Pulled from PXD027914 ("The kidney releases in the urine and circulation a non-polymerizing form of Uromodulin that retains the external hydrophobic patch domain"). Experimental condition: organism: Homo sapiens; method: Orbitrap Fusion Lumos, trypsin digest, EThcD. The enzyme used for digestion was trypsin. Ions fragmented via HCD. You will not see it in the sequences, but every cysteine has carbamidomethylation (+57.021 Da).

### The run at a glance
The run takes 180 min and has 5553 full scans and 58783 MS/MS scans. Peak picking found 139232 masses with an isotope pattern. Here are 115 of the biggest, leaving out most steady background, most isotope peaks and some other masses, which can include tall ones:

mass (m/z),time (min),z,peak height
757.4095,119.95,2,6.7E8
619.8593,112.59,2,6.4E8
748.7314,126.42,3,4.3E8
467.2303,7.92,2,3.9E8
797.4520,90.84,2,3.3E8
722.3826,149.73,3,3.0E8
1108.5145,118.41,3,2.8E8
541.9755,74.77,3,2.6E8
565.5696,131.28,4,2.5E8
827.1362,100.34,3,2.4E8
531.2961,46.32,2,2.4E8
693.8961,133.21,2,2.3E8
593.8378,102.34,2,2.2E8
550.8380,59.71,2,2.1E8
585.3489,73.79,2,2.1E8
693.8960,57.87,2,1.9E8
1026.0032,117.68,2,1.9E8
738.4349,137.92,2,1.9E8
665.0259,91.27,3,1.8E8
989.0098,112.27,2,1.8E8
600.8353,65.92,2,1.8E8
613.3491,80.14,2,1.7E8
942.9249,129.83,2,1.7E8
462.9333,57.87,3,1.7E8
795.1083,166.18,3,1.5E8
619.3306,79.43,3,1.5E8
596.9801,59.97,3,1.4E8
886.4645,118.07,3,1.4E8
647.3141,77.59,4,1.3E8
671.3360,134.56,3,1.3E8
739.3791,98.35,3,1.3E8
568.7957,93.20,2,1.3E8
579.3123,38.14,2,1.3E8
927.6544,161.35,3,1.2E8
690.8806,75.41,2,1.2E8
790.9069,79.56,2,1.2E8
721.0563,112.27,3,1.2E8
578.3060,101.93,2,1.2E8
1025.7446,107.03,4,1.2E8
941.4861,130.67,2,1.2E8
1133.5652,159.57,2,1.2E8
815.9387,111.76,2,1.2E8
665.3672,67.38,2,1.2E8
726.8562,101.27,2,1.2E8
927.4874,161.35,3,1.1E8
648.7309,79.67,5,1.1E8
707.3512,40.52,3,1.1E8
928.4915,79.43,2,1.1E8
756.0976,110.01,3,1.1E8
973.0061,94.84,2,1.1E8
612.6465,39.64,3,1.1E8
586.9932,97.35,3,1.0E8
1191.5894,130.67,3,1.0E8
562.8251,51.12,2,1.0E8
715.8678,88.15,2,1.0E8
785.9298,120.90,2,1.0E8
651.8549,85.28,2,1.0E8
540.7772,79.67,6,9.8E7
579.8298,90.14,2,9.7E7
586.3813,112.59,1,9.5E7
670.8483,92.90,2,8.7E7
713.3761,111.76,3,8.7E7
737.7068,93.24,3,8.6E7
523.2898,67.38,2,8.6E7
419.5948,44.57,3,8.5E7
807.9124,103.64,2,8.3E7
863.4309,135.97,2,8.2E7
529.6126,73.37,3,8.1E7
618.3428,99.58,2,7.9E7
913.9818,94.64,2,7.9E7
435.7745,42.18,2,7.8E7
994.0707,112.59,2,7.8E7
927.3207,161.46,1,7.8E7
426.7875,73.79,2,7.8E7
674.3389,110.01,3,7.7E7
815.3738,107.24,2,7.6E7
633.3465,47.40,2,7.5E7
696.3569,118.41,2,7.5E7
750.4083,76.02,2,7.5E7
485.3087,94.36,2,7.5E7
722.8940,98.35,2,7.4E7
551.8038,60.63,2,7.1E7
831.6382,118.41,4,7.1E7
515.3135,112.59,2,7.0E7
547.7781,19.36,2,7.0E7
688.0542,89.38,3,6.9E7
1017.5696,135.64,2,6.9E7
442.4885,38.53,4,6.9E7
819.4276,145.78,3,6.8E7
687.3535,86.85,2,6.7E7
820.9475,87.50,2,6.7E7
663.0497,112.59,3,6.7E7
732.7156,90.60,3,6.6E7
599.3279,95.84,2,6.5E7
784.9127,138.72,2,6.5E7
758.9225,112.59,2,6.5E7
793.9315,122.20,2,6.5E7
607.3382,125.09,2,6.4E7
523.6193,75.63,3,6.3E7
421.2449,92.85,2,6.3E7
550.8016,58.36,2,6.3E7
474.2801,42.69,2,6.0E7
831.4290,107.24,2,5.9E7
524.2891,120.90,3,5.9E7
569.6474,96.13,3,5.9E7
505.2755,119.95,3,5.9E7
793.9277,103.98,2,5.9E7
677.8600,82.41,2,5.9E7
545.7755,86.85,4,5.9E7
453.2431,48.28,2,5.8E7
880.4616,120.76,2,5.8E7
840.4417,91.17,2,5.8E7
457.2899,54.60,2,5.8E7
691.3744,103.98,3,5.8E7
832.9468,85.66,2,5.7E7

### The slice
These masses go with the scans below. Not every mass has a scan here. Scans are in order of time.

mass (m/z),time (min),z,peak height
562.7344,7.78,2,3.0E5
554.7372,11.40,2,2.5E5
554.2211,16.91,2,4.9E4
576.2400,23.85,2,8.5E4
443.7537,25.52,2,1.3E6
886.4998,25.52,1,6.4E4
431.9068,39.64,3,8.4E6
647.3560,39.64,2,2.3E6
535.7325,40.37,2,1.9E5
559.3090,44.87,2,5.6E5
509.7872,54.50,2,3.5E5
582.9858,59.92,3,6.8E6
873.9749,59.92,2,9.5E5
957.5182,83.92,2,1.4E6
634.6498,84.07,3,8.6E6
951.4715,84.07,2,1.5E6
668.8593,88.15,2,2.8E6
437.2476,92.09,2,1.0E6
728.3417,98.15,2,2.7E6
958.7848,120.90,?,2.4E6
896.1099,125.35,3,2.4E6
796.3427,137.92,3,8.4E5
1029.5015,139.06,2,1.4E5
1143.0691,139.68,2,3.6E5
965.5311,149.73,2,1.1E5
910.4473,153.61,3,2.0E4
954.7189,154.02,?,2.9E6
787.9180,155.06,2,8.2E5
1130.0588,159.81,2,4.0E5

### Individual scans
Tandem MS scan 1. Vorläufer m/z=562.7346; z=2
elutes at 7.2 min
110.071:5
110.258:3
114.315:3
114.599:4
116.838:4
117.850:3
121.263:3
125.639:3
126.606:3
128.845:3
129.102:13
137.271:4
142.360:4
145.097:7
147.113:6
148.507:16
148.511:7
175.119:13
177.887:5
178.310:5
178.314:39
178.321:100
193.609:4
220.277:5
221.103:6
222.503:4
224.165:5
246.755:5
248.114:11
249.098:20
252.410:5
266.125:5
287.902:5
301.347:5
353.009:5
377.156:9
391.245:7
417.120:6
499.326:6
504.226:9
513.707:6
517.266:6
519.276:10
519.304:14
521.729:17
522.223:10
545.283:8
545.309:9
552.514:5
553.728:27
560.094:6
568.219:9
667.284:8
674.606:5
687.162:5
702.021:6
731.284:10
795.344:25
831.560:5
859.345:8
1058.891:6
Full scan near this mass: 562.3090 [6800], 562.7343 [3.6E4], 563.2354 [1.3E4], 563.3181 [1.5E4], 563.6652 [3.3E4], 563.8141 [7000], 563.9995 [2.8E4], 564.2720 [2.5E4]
Marked peaks:
553.728,precursor-H2O++
795.344,y6-CH4SO+
249.098,b2-NH3+
175.119,y1+
248.114,b2-H2O+
731.284,y5+
377.156,b3-NH3+
568.219,y4+
504.226,y4-CH4SO+
859.345,y6+
667.284,y5-CH4SO+
266.125,b2+
110.071,immonium H
Assignment: QHQYMM(ox)DR
Match probability: 0.50
Not ruled out: QHQYM(ox)MDR, probability 0.45
Same sequence; the site is what is uncertain.

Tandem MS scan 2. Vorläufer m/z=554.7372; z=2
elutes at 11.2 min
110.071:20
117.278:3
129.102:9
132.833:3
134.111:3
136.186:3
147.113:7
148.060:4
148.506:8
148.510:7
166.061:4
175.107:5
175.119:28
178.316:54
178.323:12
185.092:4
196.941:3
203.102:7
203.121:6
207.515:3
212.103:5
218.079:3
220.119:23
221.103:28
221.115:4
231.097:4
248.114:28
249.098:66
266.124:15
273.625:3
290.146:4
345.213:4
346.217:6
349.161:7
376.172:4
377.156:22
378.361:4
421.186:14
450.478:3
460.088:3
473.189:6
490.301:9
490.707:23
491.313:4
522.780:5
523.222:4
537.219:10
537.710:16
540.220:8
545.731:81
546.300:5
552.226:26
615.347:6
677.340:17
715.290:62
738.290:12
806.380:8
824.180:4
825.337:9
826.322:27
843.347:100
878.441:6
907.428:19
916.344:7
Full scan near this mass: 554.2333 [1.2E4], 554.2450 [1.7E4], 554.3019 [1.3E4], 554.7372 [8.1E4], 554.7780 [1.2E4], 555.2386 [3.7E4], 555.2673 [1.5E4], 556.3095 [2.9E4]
Marked peaks:
843.347,y6+
545.731,precursor-H2O++
249.098,b2-NH3+
715.290,y5+
175.119,y1+
248.114,b2-H2O+
826.322,y6-NH3+
552.226,y4+
490.707,y7++
377.156,b3-NH3+
110.071,immonium H
266.124,b2+
421.186,y3+
825.337,y6-H2O+
540.220,b4-NH3+
916.344,b7-H2O+
376.172,b3-H2O+
290.146,y2+
Assignment: QHQYMMDR
Match probability: 0.99

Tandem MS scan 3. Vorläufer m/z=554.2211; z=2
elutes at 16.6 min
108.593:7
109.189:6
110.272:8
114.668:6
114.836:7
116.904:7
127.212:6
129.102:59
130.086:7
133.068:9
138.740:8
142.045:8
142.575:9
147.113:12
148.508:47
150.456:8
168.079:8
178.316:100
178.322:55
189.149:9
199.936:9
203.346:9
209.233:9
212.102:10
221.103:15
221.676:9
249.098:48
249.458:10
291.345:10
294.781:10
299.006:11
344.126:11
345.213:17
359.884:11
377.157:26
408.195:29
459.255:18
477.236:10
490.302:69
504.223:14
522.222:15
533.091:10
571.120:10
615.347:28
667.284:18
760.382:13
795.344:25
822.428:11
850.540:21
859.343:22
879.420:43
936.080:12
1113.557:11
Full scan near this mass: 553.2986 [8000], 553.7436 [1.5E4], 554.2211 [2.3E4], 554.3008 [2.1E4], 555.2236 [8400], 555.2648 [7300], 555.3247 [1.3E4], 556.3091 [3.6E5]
Marked peaks:
249.098,b2+
377.157,b3+
795.344,y6-CH4SO+
859.343,y6+
667.284,y5-CH4SO+
522.222,precursor-CH4SO++
221.103,a2+
504.223,y4-CH4SO+
344.126,b5++
Assignment: (pyro)-QHQYM(ox)MDR
Match probability: 0.55
Not ruled out: (pyro)-QHQYMM(ox)DR, probability 0.35
Same sequence; the site is what is uncertain.

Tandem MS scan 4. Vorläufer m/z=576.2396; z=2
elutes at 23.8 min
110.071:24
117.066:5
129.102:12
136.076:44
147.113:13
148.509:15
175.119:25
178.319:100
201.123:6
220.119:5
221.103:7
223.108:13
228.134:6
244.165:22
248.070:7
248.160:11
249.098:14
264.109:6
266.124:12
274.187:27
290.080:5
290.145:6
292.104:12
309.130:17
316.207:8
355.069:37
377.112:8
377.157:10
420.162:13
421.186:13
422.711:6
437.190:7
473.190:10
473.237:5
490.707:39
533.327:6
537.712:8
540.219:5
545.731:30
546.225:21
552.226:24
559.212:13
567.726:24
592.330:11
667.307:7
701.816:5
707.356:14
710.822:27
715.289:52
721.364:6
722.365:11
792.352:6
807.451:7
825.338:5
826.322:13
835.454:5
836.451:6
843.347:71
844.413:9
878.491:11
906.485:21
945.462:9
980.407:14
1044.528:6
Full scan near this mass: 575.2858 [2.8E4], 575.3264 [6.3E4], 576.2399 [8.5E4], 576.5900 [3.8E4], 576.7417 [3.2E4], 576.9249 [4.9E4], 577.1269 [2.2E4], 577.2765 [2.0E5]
Compared with scan 2, the neutral mass is about 43.00 Da heavier. Recurring here: scan 2's y1+, y2+, y3+, y4+, y5+, y6+ and y7++. Shifted by that mass: scan 2's b2+ to 309.130.
Marked peaks:
843.347,y6+
715.289,y5+
136.076,immonium Y
490.707,y7++
175.119,y1+
567.726,precursor-NH3++
110.071,immonium H
552.226,y4+
309.130,b2+
980.407,y7+
826.322,y6-NH3+
421.186,y3+
420.162,b3-NH3+
292.104,b2-NH3+
437.190,b3+
290.145,y2+
825.338,y6-H2O+
Assignment: (carb)-QHQYMMDR
Match probability: 0.85

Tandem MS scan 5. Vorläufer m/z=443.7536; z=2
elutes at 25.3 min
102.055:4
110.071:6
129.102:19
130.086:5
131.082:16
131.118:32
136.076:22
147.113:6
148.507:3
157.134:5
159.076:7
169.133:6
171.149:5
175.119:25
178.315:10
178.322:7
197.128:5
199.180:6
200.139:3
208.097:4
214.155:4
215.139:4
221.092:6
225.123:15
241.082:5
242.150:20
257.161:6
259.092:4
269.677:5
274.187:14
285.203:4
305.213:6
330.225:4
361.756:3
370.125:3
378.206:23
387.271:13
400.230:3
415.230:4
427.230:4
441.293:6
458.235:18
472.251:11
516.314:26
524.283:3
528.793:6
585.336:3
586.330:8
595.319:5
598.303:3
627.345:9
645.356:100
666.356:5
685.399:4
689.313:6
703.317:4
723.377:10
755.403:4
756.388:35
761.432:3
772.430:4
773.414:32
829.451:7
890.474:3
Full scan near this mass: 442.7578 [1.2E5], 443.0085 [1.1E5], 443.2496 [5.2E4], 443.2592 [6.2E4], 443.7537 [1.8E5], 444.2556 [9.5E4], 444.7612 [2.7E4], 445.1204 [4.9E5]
Marked peaks:
645.356,y5+
756.388,y6-NH3+
773.414,y6+
516.314,y4+
175.119,y1+
378.206,y6-H2O++
242.150,b2+
225.123,b2-NH3+
274.187,y2+
387.271,y3+
627.345,y5-H2O+
257.161,y2-NH3+
241.082,internal-EE-H2O
259.092,internal-EE
755.403,y6-H2O+
102.055,immonium E
214.155,a2+
Assignment: LQEEIVR
Match probability: 0.95

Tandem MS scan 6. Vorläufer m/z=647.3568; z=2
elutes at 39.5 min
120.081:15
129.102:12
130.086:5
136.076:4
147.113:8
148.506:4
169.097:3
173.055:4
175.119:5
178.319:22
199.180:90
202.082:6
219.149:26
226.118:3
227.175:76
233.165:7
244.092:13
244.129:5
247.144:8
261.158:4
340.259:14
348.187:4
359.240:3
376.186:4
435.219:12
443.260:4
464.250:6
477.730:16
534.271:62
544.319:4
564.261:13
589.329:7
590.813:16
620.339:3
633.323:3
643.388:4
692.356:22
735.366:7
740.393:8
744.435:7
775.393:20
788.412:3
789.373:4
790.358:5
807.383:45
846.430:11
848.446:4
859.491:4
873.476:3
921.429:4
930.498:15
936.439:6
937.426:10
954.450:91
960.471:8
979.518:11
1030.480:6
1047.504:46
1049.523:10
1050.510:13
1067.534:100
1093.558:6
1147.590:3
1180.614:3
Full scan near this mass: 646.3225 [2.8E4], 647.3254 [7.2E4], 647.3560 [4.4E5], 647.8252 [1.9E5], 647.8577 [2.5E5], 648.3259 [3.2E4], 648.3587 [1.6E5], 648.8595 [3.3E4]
Marked peaks:
1067.534,y9+
954.450,y8+
199.180,a2+
227.175,b2+
534.271,y9++
807.383,y7+
692.356,y6+
590.813,y10++
477.730,y8++
120.081,immonium F
340.259,b3+
564.261,y5+
1050.510,y9-NH3+
435.219,y4+
129.102,y1-H2O+
937.426,y8-NH3+
1049.523,y9-H2O+
147.113,y1+
202.082,internal-SN
936.439,y8-H2O+
244.129,y2-NH3+
790.358,y7-NH3+
130.086,y1-NH3+
859.491,b7+
261.158,y2+
376.186,internal-IFD
348.187,y3+
789.373,y7-H2O+
1180.614,y10+
1147.590,b10+
Assignment: LIIFDKESSNK
Match probability: 0.99

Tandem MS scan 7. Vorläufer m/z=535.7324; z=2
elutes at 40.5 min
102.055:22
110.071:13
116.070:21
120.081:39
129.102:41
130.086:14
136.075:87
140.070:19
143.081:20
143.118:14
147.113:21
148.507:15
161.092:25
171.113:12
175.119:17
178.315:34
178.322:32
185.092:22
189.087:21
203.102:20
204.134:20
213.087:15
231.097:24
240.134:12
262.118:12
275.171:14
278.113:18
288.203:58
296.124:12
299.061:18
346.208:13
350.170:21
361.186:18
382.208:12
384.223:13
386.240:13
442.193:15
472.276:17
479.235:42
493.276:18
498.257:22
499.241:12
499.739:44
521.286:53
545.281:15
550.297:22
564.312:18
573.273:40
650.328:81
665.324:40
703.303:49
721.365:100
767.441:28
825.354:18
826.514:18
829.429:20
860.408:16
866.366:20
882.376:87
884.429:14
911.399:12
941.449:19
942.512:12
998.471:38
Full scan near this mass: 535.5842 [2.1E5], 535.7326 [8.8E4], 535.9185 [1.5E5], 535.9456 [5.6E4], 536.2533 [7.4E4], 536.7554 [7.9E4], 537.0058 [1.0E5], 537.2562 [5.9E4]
Marked peaks:
882.376,y7+
288.203,y2+
665.324,y5+
120.081,immonium F
161.092,a2+
550.297,y4+
189.087,b2+
825.354,y6+
175.119,y1+
Assignment: STGCDFDLR
Match probability: 0.50
Not ruled out: STGCDFDIR, probability 0.50
The sequence fits with Ile and with Leu.
Likely interfering peptide: QTTEFGGYAESMRK [z=3] - y1+ 147.113, y4+ 521.286, y5+ 650.328, y6+ 721.365, y7+ 884.429, y8+ 941.449, y9+ 998.471

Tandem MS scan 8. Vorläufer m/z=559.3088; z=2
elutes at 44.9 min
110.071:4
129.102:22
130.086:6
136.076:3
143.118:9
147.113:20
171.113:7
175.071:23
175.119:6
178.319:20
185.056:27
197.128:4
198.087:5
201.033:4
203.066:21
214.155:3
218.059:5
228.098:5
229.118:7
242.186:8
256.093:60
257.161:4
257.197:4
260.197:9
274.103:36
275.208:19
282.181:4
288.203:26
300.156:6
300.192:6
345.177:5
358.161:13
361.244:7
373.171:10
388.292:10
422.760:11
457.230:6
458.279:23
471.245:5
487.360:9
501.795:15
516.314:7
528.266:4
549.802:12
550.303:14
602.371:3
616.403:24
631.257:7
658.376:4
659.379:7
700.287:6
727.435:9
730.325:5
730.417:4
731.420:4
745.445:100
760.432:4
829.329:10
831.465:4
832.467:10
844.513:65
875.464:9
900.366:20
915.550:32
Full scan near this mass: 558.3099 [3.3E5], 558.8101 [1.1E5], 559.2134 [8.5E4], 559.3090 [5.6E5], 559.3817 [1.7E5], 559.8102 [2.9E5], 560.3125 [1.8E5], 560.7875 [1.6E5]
Marked peaks:
745.445,y6+
844.513,y7+
256.093,b3-H2O+
274.103,b3+
915.550,y8+
185.056,b2-H2O+
616.403,y5+
175.071,a2+
458.279,y8++
129.102,y1-H2O+
203.066,b2+
147.113,y1+
275.208,y2+
501.795,y9++
550.303,precursor-H2O++
358.161,internal-VEE
422.760,y7++
373.171,b4+
388.292,y3+
143.118,internal-AV-CO
727.435,y6-H2O+
487.360,y4+
242.186,internal-IK
171.113,internal-AV
229.118,internal-VE
631.257,b6+
130.086,y1-NH3+
300.192,y5-NH3++
300.156,internal-AVE
457.230,internal-VEEV
345.177,a4+
471.245,internal-EEVI
730.325,b7+
257.197,y2-H2O+
Assignment: DSAVEEVIKK
Match probability: 0.99

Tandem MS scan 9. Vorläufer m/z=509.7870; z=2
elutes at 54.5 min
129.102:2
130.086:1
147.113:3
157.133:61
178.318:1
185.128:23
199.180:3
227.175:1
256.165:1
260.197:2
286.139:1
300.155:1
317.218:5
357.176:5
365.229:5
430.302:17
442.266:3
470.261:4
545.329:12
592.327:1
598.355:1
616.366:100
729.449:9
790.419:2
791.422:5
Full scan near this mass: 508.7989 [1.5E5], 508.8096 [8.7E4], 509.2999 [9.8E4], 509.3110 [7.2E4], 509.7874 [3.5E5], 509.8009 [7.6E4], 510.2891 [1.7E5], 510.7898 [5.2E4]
Marked peaks:
147.113,y1+
260.197,y2+
129.102,y1-H2O+
130.086,y1-NH3+
Assignment: VTALQMDIK
Match probability: 0.35
Not ruled out: MIIDDIVAK via the M+1 peak, probability 0.30
More than one sequence is compatible with the scan.

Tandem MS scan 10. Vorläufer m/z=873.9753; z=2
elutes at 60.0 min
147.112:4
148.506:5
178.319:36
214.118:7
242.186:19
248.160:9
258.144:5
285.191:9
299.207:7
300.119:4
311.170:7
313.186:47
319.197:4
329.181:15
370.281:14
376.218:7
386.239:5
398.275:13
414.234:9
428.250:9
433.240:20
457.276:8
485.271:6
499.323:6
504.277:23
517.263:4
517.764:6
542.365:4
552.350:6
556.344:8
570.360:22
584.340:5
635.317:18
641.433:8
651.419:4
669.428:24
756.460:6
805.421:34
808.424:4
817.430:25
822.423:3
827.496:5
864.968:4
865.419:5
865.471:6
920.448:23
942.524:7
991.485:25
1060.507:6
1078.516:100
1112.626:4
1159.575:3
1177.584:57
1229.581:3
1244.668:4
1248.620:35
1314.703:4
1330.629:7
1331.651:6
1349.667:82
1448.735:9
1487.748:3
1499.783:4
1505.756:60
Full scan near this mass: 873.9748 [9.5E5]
Marked peaks:
1078.516,y12+
1349.667,y15+
1505.756,y17+
1177.584,y13+
1248.620,y14+
805.421,y9+
991.485,y11+
817.430,y18++
669.428,b7+
504.277,y6+
920.448,y10+
570.360,b6+
433.240,y5+
242.186,b2+
635.317,y7+
329.181,internal-GVTA
370.281,a4+
398.275,b4+
285.191,internal-KGV
1448.735,y16+
248.160,y2+
641.433,a7+
299.207,b3+
376.218,y4+
942.524,b10+
552.350,b6-H2O+
756.460,b8+
1060.507,y12-H2O+
1331.651,y15-H2O+
865.471,precursor-H2O++ isotope
499.323,b5+
258.144,internal-GVT
827.496,b9+
386.239,internal-KGVT
1112.626,b12+
808.424,y18-H2O++
147.112,y1+
864.968,precursor-H2O++
651.419,b7-H2O+
319.197,y3+
1314.703,b14+
542.365,a6+
1499.783,b17+
1487.748,y17-H2O+
1159.575,y13-H2O+
Assignment: IKGVTAVSADGLMAGGATK
Match probability: 0.99

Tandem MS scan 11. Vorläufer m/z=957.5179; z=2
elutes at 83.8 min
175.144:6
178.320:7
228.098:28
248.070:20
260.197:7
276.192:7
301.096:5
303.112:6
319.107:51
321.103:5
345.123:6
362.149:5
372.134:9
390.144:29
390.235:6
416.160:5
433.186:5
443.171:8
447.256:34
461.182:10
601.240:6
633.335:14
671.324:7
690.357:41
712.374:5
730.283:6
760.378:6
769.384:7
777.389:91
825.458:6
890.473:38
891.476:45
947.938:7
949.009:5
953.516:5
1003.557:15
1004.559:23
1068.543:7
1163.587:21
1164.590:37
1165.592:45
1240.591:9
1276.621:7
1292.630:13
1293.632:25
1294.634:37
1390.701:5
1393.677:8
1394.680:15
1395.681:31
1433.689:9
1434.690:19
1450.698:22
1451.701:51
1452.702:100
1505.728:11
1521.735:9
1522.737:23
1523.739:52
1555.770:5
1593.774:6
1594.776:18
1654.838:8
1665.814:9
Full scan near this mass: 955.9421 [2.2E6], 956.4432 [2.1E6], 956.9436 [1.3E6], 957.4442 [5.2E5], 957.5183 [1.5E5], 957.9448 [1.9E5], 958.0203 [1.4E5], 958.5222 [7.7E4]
Marked peaks: -
Assignment: unassigned

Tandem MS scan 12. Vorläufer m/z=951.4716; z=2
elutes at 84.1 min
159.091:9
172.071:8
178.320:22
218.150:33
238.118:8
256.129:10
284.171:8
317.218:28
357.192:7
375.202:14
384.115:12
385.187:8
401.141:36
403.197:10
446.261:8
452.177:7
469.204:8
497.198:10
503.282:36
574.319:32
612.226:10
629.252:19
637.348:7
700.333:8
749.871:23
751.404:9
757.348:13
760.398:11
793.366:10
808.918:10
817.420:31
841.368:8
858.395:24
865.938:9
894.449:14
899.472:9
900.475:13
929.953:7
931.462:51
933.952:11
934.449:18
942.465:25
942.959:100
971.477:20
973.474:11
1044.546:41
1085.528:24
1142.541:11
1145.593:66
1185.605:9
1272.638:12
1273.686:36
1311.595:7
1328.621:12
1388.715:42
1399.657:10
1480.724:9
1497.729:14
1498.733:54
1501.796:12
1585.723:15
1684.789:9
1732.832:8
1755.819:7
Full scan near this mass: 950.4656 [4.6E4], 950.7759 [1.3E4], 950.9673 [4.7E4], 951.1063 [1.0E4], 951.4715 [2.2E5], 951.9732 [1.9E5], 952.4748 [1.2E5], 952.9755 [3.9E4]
Marked peaks:
942.959,precursor-NH3++
1145.593,y11+
931.462,y9+
1388.715,y13+
1044.546,y10+
1273.686,y12+
503.282,y5+
401.141,b4+
218.150,y2+
574.319,y6+
817.420,y8+
317.218,y3+
942.465,precursor-H2O++
858.395,b8+
1085.528,b10+
971.477,b9+
629.252,b6+
1585.723,b15+
894.449,y17++
757.348,b7+
1328.621,b12+
1501.796,y14+
384.115,b4-NH3+
1142.541,b11+
760.398,y7+
793.366,b15++
808.918,y15++
612.226,b6-NH3+
497.198,b5-NH3+
1399.657,b13+
159.091,immonium W
865.938,y16++
751.404,y14++
1684.789,b16+
172.071,b2+
700.333,b13++
841.368,b8-NH3+
446.261,y4+
637.348,y12++
1311.595,b12-NH3+
1755.819,b17+
Assignment: NGNDLDKTINGWAGEVAK
Match probability: 0.99
Likely interfering peptide: APSFPESVADGTVATWHK [z=2] - b3+ 256.129, y2+ 284.171, b4+ 403.197, y8+ 899.472, y14+ 1497.729

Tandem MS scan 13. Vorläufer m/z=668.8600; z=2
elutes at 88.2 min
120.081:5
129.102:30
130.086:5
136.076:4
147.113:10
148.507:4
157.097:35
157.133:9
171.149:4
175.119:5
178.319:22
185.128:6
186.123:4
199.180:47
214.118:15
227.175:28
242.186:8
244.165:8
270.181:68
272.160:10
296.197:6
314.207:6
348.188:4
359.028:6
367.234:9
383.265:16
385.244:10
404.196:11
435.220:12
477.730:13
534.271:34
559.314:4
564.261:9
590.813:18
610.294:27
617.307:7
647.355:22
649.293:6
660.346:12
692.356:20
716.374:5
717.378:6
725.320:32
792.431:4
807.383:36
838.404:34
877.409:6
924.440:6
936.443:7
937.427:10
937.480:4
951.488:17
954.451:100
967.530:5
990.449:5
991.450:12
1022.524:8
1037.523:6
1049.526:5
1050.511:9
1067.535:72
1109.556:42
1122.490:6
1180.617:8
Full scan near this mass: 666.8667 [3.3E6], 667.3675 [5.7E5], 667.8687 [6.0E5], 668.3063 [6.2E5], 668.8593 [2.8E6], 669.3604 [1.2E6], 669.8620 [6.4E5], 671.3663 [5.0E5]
Relative to scan 6, the neutral mass is about 43.01 Da heavier. Recurring here: scan 6's y6+, y7+, y8+, y8++, y9+, y9++, y10+ and y10++. Shifted by that mass: that scan's b2+ to 270.181, b3+ to 383.265.
Marked peaks:
954.451,y8+
1067.535,y9+
270.181,b2+
199.180,internal-II-CO
807.383,y7+
157.097,b1+
534.271,y9++
129.102,a1+
227.175,internal-II
692.356,y6+
590.813,y10++
383.265,b3+
477.730,y8++
660.346,precursor-NH3++
435.220,y4+
404.196,y7++
147.113,y1+
937.427,y8-NH3+
564.261,y5+
1050.511,y9-NH3+
242.186,a2+
1180.617,y10+
936.443,y8-H2O+
120.081,immonium F
1049.526,y9-H2O+
130.086,y1-NH3+
348.188,y3+
Assignment: (carb)-LIIFDKESSNK
Match probability: 0.85

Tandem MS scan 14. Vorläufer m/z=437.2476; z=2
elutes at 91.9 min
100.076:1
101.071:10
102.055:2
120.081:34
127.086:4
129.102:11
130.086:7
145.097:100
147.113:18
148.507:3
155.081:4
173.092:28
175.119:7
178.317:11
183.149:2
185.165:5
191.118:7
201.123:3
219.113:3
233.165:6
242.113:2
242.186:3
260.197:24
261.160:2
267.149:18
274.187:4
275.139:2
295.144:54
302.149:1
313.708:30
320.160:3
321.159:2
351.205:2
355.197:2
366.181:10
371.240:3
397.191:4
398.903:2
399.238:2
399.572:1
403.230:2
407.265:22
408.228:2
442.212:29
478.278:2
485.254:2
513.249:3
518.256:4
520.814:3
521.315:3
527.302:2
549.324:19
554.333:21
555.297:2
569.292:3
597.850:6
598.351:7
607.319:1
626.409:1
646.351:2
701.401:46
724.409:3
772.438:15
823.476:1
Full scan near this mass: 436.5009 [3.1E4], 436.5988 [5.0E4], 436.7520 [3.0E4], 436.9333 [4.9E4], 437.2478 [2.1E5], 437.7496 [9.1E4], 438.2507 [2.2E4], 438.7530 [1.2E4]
Marked peaks:
145.097,a2+
295.144,internal-FF
701.401,y5+
120.081,immonium F
442.212,internal-FFF
173.092,b2+
260.197,y2+
407.265,y3+
554.333,y4+
267.149,internal-FF-CO
147.113,y1+
772.438,y6+
129.102,y1-H2O+
366.181,internal-AFF
191.118,internal-AF-CO
130.086,y1-NH3+
233.165,internal-FI-CO
155.081,b2-H2O+
513.249,internal-AFFF
219.113,internal-AF
320.160,b3+
242.186,y2-H2O+
351.205,y5++
261.160,internal-FI
408.228,internal-FFI
555.297,internal-FFFI
302.149,b3-H2O+
Assignment: TAFFFIK
Match probability: 0.99

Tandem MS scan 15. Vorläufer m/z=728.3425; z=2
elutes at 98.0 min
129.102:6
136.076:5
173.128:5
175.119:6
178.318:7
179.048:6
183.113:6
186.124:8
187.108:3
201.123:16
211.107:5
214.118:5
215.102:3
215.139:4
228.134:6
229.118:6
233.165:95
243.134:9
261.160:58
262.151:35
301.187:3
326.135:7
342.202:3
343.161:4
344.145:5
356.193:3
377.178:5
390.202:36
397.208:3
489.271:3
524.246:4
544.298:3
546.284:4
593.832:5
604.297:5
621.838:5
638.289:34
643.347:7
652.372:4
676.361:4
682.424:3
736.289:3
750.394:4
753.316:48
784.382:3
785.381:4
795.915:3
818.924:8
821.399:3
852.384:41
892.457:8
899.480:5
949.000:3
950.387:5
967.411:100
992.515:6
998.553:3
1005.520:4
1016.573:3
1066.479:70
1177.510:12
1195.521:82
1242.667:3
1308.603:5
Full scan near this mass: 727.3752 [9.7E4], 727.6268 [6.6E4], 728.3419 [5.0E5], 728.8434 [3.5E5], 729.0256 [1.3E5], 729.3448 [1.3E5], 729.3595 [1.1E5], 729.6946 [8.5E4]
Marked peaks:
967.411,y8+
233.165,a2+
1195.521,y10+
1066.479,y9+
261.160,b2+
753.316,y6+
852.384,y7+
390.202,b3+
262.151,y2+
638.289,y5+
201.123,internal-EV-CO
1177.510,b10-NH3+
243.134,internal-LE
326.135,internal-EVD-H2O
175.119,y1+
229.118,internal-EV
1308.603,y11+
377.178,y3+
950.387,y8-NH3+
344.145,internal-EVD
211.107,internal-EV-H2O
604.297,b5+
215.139,internal-LE-CO
524.246,y4+
489.271,b4+
187.108,internal-VD-CO
736.289,y6-NH3+
342.202,internal-LEV
215.102,internal-VD
Assignment: FLEVDVDNFDSR
Match probability: 0.99

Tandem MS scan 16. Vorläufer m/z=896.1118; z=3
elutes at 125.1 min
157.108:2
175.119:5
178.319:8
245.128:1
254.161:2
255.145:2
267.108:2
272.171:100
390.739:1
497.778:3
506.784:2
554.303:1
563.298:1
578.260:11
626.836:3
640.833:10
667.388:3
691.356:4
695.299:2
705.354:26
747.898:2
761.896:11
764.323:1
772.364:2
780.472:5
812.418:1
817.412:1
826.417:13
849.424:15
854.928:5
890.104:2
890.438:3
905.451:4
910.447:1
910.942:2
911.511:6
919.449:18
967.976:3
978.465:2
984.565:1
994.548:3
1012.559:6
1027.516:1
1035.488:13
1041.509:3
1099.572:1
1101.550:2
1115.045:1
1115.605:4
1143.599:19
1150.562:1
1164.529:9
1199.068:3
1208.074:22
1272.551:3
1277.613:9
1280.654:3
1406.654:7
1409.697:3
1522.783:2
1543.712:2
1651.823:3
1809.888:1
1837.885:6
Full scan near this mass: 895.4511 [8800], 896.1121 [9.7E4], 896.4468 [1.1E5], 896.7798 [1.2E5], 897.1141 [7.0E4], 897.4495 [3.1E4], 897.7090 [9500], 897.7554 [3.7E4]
Marked peaks:
272.171,y2+
705.354,b12++
1208.074,b21++
1143.599,b10+
919.449,b16++
849.424,y7+
826.417,b14++
1035.488,y9+
578.260,internal-PFFAD
761.896,b13++
640.833,b11++
1277.613,y11+
1164.529,y10+
1406.654,y12+
1837.885,b16+
1012.559,b9+
911.511,b8+
780.472,b7+
854.928,b15++
175.119,y1+
1115.605,a10+
1280.654,b11+
1199.068,b21-H2O++
667.388,b6+
1041.509,b18++
1409.697,b12+
890.438,precursor-NH3+++
497.778,b9-H2O++
1651.823,b14+
967.976,b17++
994.548,b9-H2O+
255.145,y2-NH3+
772.364,y13++
506.784,b9++
978.465,y8+
254.161,b2+
1543.712,y13+
267.108,internal-HE
910.942,b16-NH3++
157.108,y1-H2O+
890.104,precursor-H2O+++
1522.783,b13+
1115.045,b19++
984.565,a9+
1150.562,b20++
245.128,internal-PF
390.739,b7++
910.447,b16-H2O++
1809.888,a16+
563.298,b10-H2O++
554.303,b5+
817.412,b14-H2O++
Assignment: RPTAQLLMTMHEIEGEPFFADPR
Match probability: 0.50
Not ruled out: RPTAQLLMTMHELEGEPFFADPR, probability 0.50
The sequence fits with Ile and with Leu.

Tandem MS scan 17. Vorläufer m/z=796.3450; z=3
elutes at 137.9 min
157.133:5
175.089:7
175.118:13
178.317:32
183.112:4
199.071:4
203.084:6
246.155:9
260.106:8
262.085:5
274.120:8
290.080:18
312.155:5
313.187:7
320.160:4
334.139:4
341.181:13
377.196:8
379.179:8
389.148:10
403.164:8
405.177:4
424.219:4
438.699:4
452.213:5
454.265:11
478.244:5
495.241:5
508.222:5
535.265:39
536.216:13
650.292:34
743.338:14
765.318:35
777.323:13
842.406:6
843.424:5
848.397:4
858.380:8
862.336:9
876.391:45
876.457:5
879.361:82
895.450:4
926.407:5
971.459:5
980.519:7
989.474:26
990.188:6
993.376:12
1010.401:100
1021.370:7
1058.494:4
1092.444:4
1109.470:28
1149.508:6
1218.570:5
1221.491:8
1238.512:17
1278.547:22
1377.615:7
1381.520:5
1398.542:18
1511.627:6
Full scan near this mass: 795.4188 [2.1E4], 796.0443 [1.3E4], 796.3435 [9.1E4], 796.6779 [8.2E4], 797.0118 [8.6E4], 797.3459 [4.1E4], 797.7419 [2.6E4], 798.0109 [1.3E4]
Marked peaks:
1010.401,y9+
879.361,y8+
876.391,b9+
535.265,y5+
765.318,y7+
650.292,y6+
1109.470,y10+
989.474,b10+
1278.547,b12+
290.080,internal-CE
1398.542,y12+
1238.512,y11+
777.323,b8+
341.181,internal-PSGV
536.216,b5+
175.118,y1+
993.376,y9-NH3+
454.265,internal-PSGVI
389.148,internal-CEV
862.336,y8-NH3+
246.155,y2+
274.120,internal-IC
377.196,y3+
403.164,internal-ICE
260.106,b3+
858.380,b9-H2O+
1221.491,y11-NH3+
1377.615,b13+
175.089,a2+
203.084,b2+
1149.508,b11+
1511.627,y13+
926.407,y17++
262.085,internal-CE-CO
478.244,y4+
1381.520,y12-NH3+
508.222,a5+
971.459,b10-H2O+
848.397,a9+
334.139,internal-GFE
405.177,internal-AGFE
1092.444,y10-NH3+
Assignment: MAGFEPSGVICEVMNDDGTMAR
Match probability: 0.99

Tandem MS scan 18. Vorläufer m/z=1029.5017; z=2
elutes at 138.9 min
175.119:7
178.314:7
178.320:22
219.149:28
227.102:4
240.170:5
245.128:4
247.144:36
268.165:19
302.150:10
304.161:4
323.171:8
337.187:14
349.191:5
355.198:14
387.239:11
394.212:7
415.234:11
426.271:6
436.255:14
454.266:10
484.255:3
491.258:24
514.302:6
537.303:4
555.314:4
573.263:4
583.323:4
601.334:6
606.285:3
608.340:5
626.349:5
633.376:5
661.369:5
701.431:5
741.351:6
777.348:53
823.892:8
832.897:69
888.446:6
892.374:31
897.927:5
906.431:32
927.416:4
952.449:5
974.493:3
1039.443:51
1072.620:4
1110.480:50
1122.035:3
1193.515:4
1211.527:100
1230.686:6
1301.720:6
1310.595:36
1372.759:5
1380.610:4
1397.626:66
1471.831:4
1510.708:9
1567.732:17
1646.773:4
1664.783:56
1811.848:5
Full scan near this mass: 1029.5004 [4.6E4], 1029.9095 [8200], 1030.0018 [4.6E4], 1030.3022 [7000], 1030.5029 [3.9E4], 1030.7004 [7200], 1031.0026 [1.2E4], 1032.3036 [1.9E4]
Marked peaks:
1211.527,y11+
832.897,y16++
1397.626,y13+
1664.783,y16+
777.348,y7+
1039.443,y9+
1110.480,y10+
1310.595,y12+
247.144,b2+
906.431,y17++
892.374,y8+
219.149,a2+
268.165,internal-PGL
1567.732,b15+
355.198,internal-PGLS
415.234,internal-FPGL
454.266,internal-PGLSV
302.150,internal-FPG
1510.708,y14+
823.892,y16-H2O++
394.212,b3+
175.119,y1+
633.376,a6+
1811.848,y17+
661.369,b6+
245.128,internal-FP
1193.515,y11-H2O+
1380.610,y13-NH3+
555.314,internal-PGLSVT
1646.773,y16-H2O+
606.285,y5+
Assignment: FVFPGLSVTAFDGNDSQTR
Match probability: 0.99

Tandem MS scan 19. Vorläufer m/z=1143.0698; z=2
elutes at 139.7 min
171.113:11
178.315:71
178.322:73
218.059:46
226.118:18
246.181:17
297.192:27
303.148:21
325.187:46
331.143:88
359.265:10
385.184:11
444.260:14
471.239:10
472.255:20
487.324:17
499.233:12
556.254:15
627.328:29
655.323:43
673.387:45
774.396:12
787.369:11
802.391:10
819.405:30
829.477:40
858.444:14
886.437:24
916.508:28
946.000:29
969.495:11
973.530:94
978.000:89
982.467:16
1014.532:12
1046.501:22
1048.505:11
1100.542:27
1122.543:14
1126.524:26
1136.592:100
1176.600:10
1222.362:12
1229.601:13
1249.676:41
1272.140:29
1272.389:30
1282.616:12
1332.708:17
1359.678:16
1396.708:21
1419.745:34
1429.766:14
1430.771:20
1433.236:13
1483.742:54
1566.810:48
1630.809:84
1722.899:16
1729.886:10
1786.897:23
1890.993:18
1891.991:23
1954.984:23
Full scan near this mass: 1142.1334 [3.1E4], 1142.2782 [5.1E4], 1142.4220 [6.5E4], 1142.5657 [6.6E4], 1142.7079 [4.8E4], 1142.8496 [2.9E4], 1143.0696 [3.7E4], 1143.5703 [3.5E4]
Marked peaks: -
Assignment: none found

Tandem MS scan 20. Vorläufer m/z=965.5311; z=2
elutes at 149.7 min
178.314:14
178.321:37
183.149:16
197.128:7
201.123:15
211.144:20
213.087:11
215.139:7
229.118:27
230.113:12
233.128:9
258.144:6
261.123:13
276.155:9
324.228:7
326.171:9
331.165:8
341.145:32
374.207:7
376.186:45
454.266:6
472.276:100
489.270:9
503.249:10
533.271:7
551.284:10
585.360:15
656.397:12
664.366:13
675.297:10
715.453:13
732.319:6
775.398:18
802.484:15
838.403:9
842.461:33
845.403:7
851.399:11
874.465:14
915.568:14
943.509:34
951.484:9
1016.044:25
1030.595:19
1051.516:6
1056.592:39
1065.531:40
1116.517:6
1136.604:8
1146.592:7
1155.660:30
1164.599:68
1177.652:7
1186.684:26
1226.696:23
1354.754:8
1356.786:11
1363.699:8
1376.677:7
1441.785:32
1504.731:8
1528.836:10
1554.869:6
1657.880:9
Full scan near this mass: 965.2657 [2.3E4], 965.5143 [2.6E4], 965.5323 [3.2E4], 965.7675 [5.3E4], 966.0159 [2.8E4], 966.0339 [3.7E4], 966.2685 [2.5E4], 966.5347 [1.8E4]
Marked peaks:
472.276,y4+
376.186,b3+
1056.592,y10+
943.509,y9+
842.461,y8+
1441.785,y14+
1155.660,y11+
229.118,b2+
1226.696,y12+
211.144,internal-LP
775.398,b7+
183.149,internal-LP-CO
585.360,y5+
201.123,a2+
874.465,b8+
656.397,y6+
489.270,b4+
276.155,y2+
326.171,internal-PVE
1354.754,y13+
197.128,internal-PV
215.139,internal-LT
454.266,y4-H2O+
1554.869,y15+
258.144,y2-H2O+
Assignment: DLFISQAVLTGEALPVEK
Match probability: 0.99

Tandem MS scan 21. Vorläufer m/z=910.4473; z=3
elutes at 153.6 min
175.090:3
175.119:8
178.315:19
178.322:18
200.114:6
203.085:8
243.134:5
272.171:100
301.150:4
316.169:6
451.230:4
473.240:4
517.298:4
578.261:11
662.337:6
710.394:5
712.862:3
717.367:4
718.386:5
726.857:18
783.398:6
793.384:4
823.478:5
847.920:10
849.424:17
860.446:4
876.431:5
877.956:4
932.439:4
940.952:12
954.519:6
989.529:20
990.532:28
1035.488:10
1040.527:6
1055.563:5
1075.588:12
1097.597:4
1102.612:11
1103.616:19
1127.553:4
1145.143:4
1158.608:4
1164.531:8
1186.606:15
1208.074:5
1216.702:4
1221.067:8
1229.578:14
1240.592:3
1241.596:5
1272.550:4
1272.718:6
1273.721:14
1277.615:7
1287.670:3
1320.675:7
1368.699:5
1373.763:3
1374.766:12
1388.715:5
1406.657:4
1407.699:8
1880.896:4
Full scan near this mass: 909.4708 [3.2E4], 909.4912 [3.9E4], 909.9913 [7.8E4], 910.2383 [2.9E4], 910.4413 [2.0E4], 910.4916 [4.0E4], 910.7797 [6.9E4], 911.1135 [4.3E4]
Marked peaks:
272.171,y2+
726.857,b12++
849.424,y7+
1186.606,b10+
1229.578,b21++
940.952,b16++
578.261,internal-PFFAD
847.920,b14++
1035.488,y9+
1164.531,y10+
1221.067,b21-NH3++
175.119,y1+
1277.615,y11+
200.114,b1+
783.398,b13++
662.337,b11++
954.519,b8+
1208.074,y21-H2O++
1055.563,b9+
823.478,b7+
876.431,b15++
710.394,b6+
243.134,internal-EL
1158.608,a10+
1406.657,y12+
932.439,b16-NH3++
1880.896,b16+
301.150,internal-TAQ
Assignment: (carb)-RPTAQLLMTMHELEGEPFFADPR
Match probability: 0.65
Not ruled out: (carb)-RPTAQLLMTMHEIEGEPFFADPR, probability 0.20
The sequence fits with Ile and with Leu.

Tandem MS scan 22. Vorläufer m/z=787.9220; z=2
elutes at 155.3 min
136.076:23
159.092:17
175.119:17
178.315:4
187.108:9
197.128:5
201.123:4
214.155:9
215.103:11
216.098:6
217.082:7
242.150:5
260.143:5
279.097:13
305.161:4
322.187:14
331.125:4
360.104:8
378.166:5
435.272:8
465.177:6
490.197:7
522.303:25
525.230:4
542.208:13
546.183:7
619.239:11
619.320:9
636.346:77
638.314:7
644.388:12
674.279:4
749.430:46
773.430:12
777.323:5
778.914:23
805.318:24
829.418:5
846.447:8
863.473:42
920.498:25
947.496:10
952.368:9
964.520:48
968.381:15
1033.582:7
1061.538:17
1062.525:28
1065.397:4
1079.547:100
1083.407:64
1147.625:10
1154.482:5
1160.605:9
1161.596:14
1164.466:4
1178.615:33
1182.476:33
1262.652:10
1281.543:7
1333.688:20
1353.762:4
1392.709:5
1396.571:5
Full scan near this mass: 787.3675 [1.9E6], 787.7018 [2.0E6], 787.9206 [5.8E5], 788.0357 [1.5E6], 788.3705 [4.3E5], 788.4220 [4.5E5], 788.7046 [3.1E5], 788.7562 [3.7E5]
Marked peaks:
920.498,y7+
778.914,precursor-H2O++
1333.688,y11+
159.092,immonium W
175.119,y1+
644.388,y5+
773.430,y6+
1262.652,y10+
1147.625,y9+
214.155,a2+
638.314,b6-NH3+
1033.582,y8+
242.150,b2+
525.230,b5-NH3+
Assignment: QLADNLFEGLWLR
Match probability: 0.99
Likely interfering peptide: MKDDEWYDVVDTNLNSLFR [z=3] - b2+ 260.143, y2+ 322.187, y3+ 435.272, b4+ 490.197, y4+ 522.303, b5+ 619.239, y5+ 636.346, y6+ 749.430, b6+ 805.318, y7+ 863.473, y8+ 964.520, b7+ 968.381, y9+ 1079.547, b8+ 1083.407, y10+ 1178.615, b9+ 1182.476, b10+ 1281.543, y12+ 1392.709, b11+ 1396.571

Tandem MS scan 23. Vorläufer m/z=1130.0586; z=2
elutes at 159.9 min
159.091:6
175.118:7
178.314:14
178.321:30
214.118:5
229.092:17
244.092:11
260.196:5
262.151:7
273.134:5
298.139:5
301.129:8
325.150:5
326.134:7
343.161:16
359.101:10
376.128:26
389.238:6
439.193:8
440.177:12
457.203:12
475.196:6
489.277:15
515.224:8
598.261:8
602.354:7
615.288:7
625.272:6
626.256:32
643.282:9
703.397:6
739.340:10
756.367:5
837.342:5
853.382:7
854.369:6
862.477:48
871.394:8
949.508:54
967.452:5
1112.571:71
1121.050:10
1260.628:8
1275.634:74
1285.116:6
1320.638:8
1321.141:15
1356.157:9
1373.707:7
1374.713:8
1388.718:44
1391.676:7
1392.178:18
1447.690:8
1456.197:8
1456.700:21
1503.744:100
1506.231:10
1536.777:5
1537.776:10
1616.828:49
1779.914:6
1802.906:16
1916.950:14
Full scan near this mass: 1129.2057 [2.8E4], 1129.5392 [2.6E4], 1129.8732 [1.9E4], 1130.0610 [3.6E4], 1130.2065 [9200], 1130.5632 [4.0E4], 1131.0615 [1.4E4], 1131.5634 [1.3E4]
Marked peaks:
1503.744,y12+
1275.634,y10+
1112.571,y9+
949.508,y8+
1616.828,y13+
862.477,y7+
1388.718,y11+
626.256,b5-NH3+
1802.906,y14+
343.161,b3+
489.277,y4+
1916.950,y15+
440.177,b4-NH3+
457.203,b4+
244.092,b2+
739.340,b6-NH3+
1121.050,precursor-H2O++
643.282,b5+
871.394,b7+
439.193,b4-H2O+
515.224,internal-DVNW
301.129,internal-NW
175.118,y1+
326.134,b3-NH3+
262.151,y2+
853.382,b7-H2O+
615.288,a5+
854.369,b7-NH3+
625.272,b5-H2O+
159.091,immonium W
756.367,b6+
273.134,internal-NW-CO
325.150,b3-H2O+
214.118,internal-VN
967.452,b8-NH3+
Assignment: QDVNWIDLYYSPYINISR
Match probability: 0.99

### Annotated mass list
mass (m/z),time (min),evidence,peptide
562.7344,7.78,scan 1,QHQYMM(ox)DR (site uncertain)
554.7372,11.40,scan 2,QHQYMMDR
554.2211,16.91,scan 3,(pyro)-QHQYM(ox)MDR (site uncertain)
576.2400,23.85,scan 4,(carb)-QHQYMMDR
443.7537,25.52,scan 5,LQEEIVR
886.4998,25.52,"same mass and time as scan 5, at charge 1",LQEEIVR
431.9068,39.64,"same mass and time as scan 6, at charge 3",LIIFDKESSNK
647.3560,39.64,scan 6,LIIFDKESSNK
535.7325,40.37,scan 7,STGCDFDLR (I or L uncertain)
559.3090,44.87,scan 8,DSAVEEVIKK
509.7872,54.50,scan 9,VTALQMDIK (only a guess)
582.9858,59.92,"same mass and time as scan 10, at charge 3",IKGVTAVSADGLMAGGATK
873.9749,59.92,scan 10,IKGVTAVSADGLMAGGATK
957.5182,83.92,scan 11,unknown
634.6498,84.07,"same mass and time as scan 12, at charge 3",NGNDLDKTINGWAGEVAK
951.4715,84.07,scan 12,NGNDLDKTINGWAGEVAK
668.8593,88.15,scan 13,(carb)-LIIFDKESSNK
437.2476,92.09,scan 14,TAFFFIK
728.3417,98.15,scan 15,FLEVDVDNFDSR
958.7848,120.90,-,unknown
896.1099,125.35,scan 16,RPTAQLLMTMHEIEGEPFFADPR (I or L uncertain)
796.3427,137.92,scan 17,MAGFEPSGVICEVMNDDGTMAR
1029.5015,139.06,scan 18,FVFPGLSVTAFDGNDSQTR
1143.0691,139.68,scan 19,unknown
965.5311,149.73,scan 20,DLFISQAVLTGEALPVEK
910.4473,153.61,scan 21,(carb)-RPTAQLLMTMHELEGEPFFADPR (I or L uncertain)
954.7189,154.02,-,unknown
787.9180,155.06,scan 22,QLADNLFEGLWLR
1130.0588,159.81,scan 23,QDVNWIDLYYSPYINISR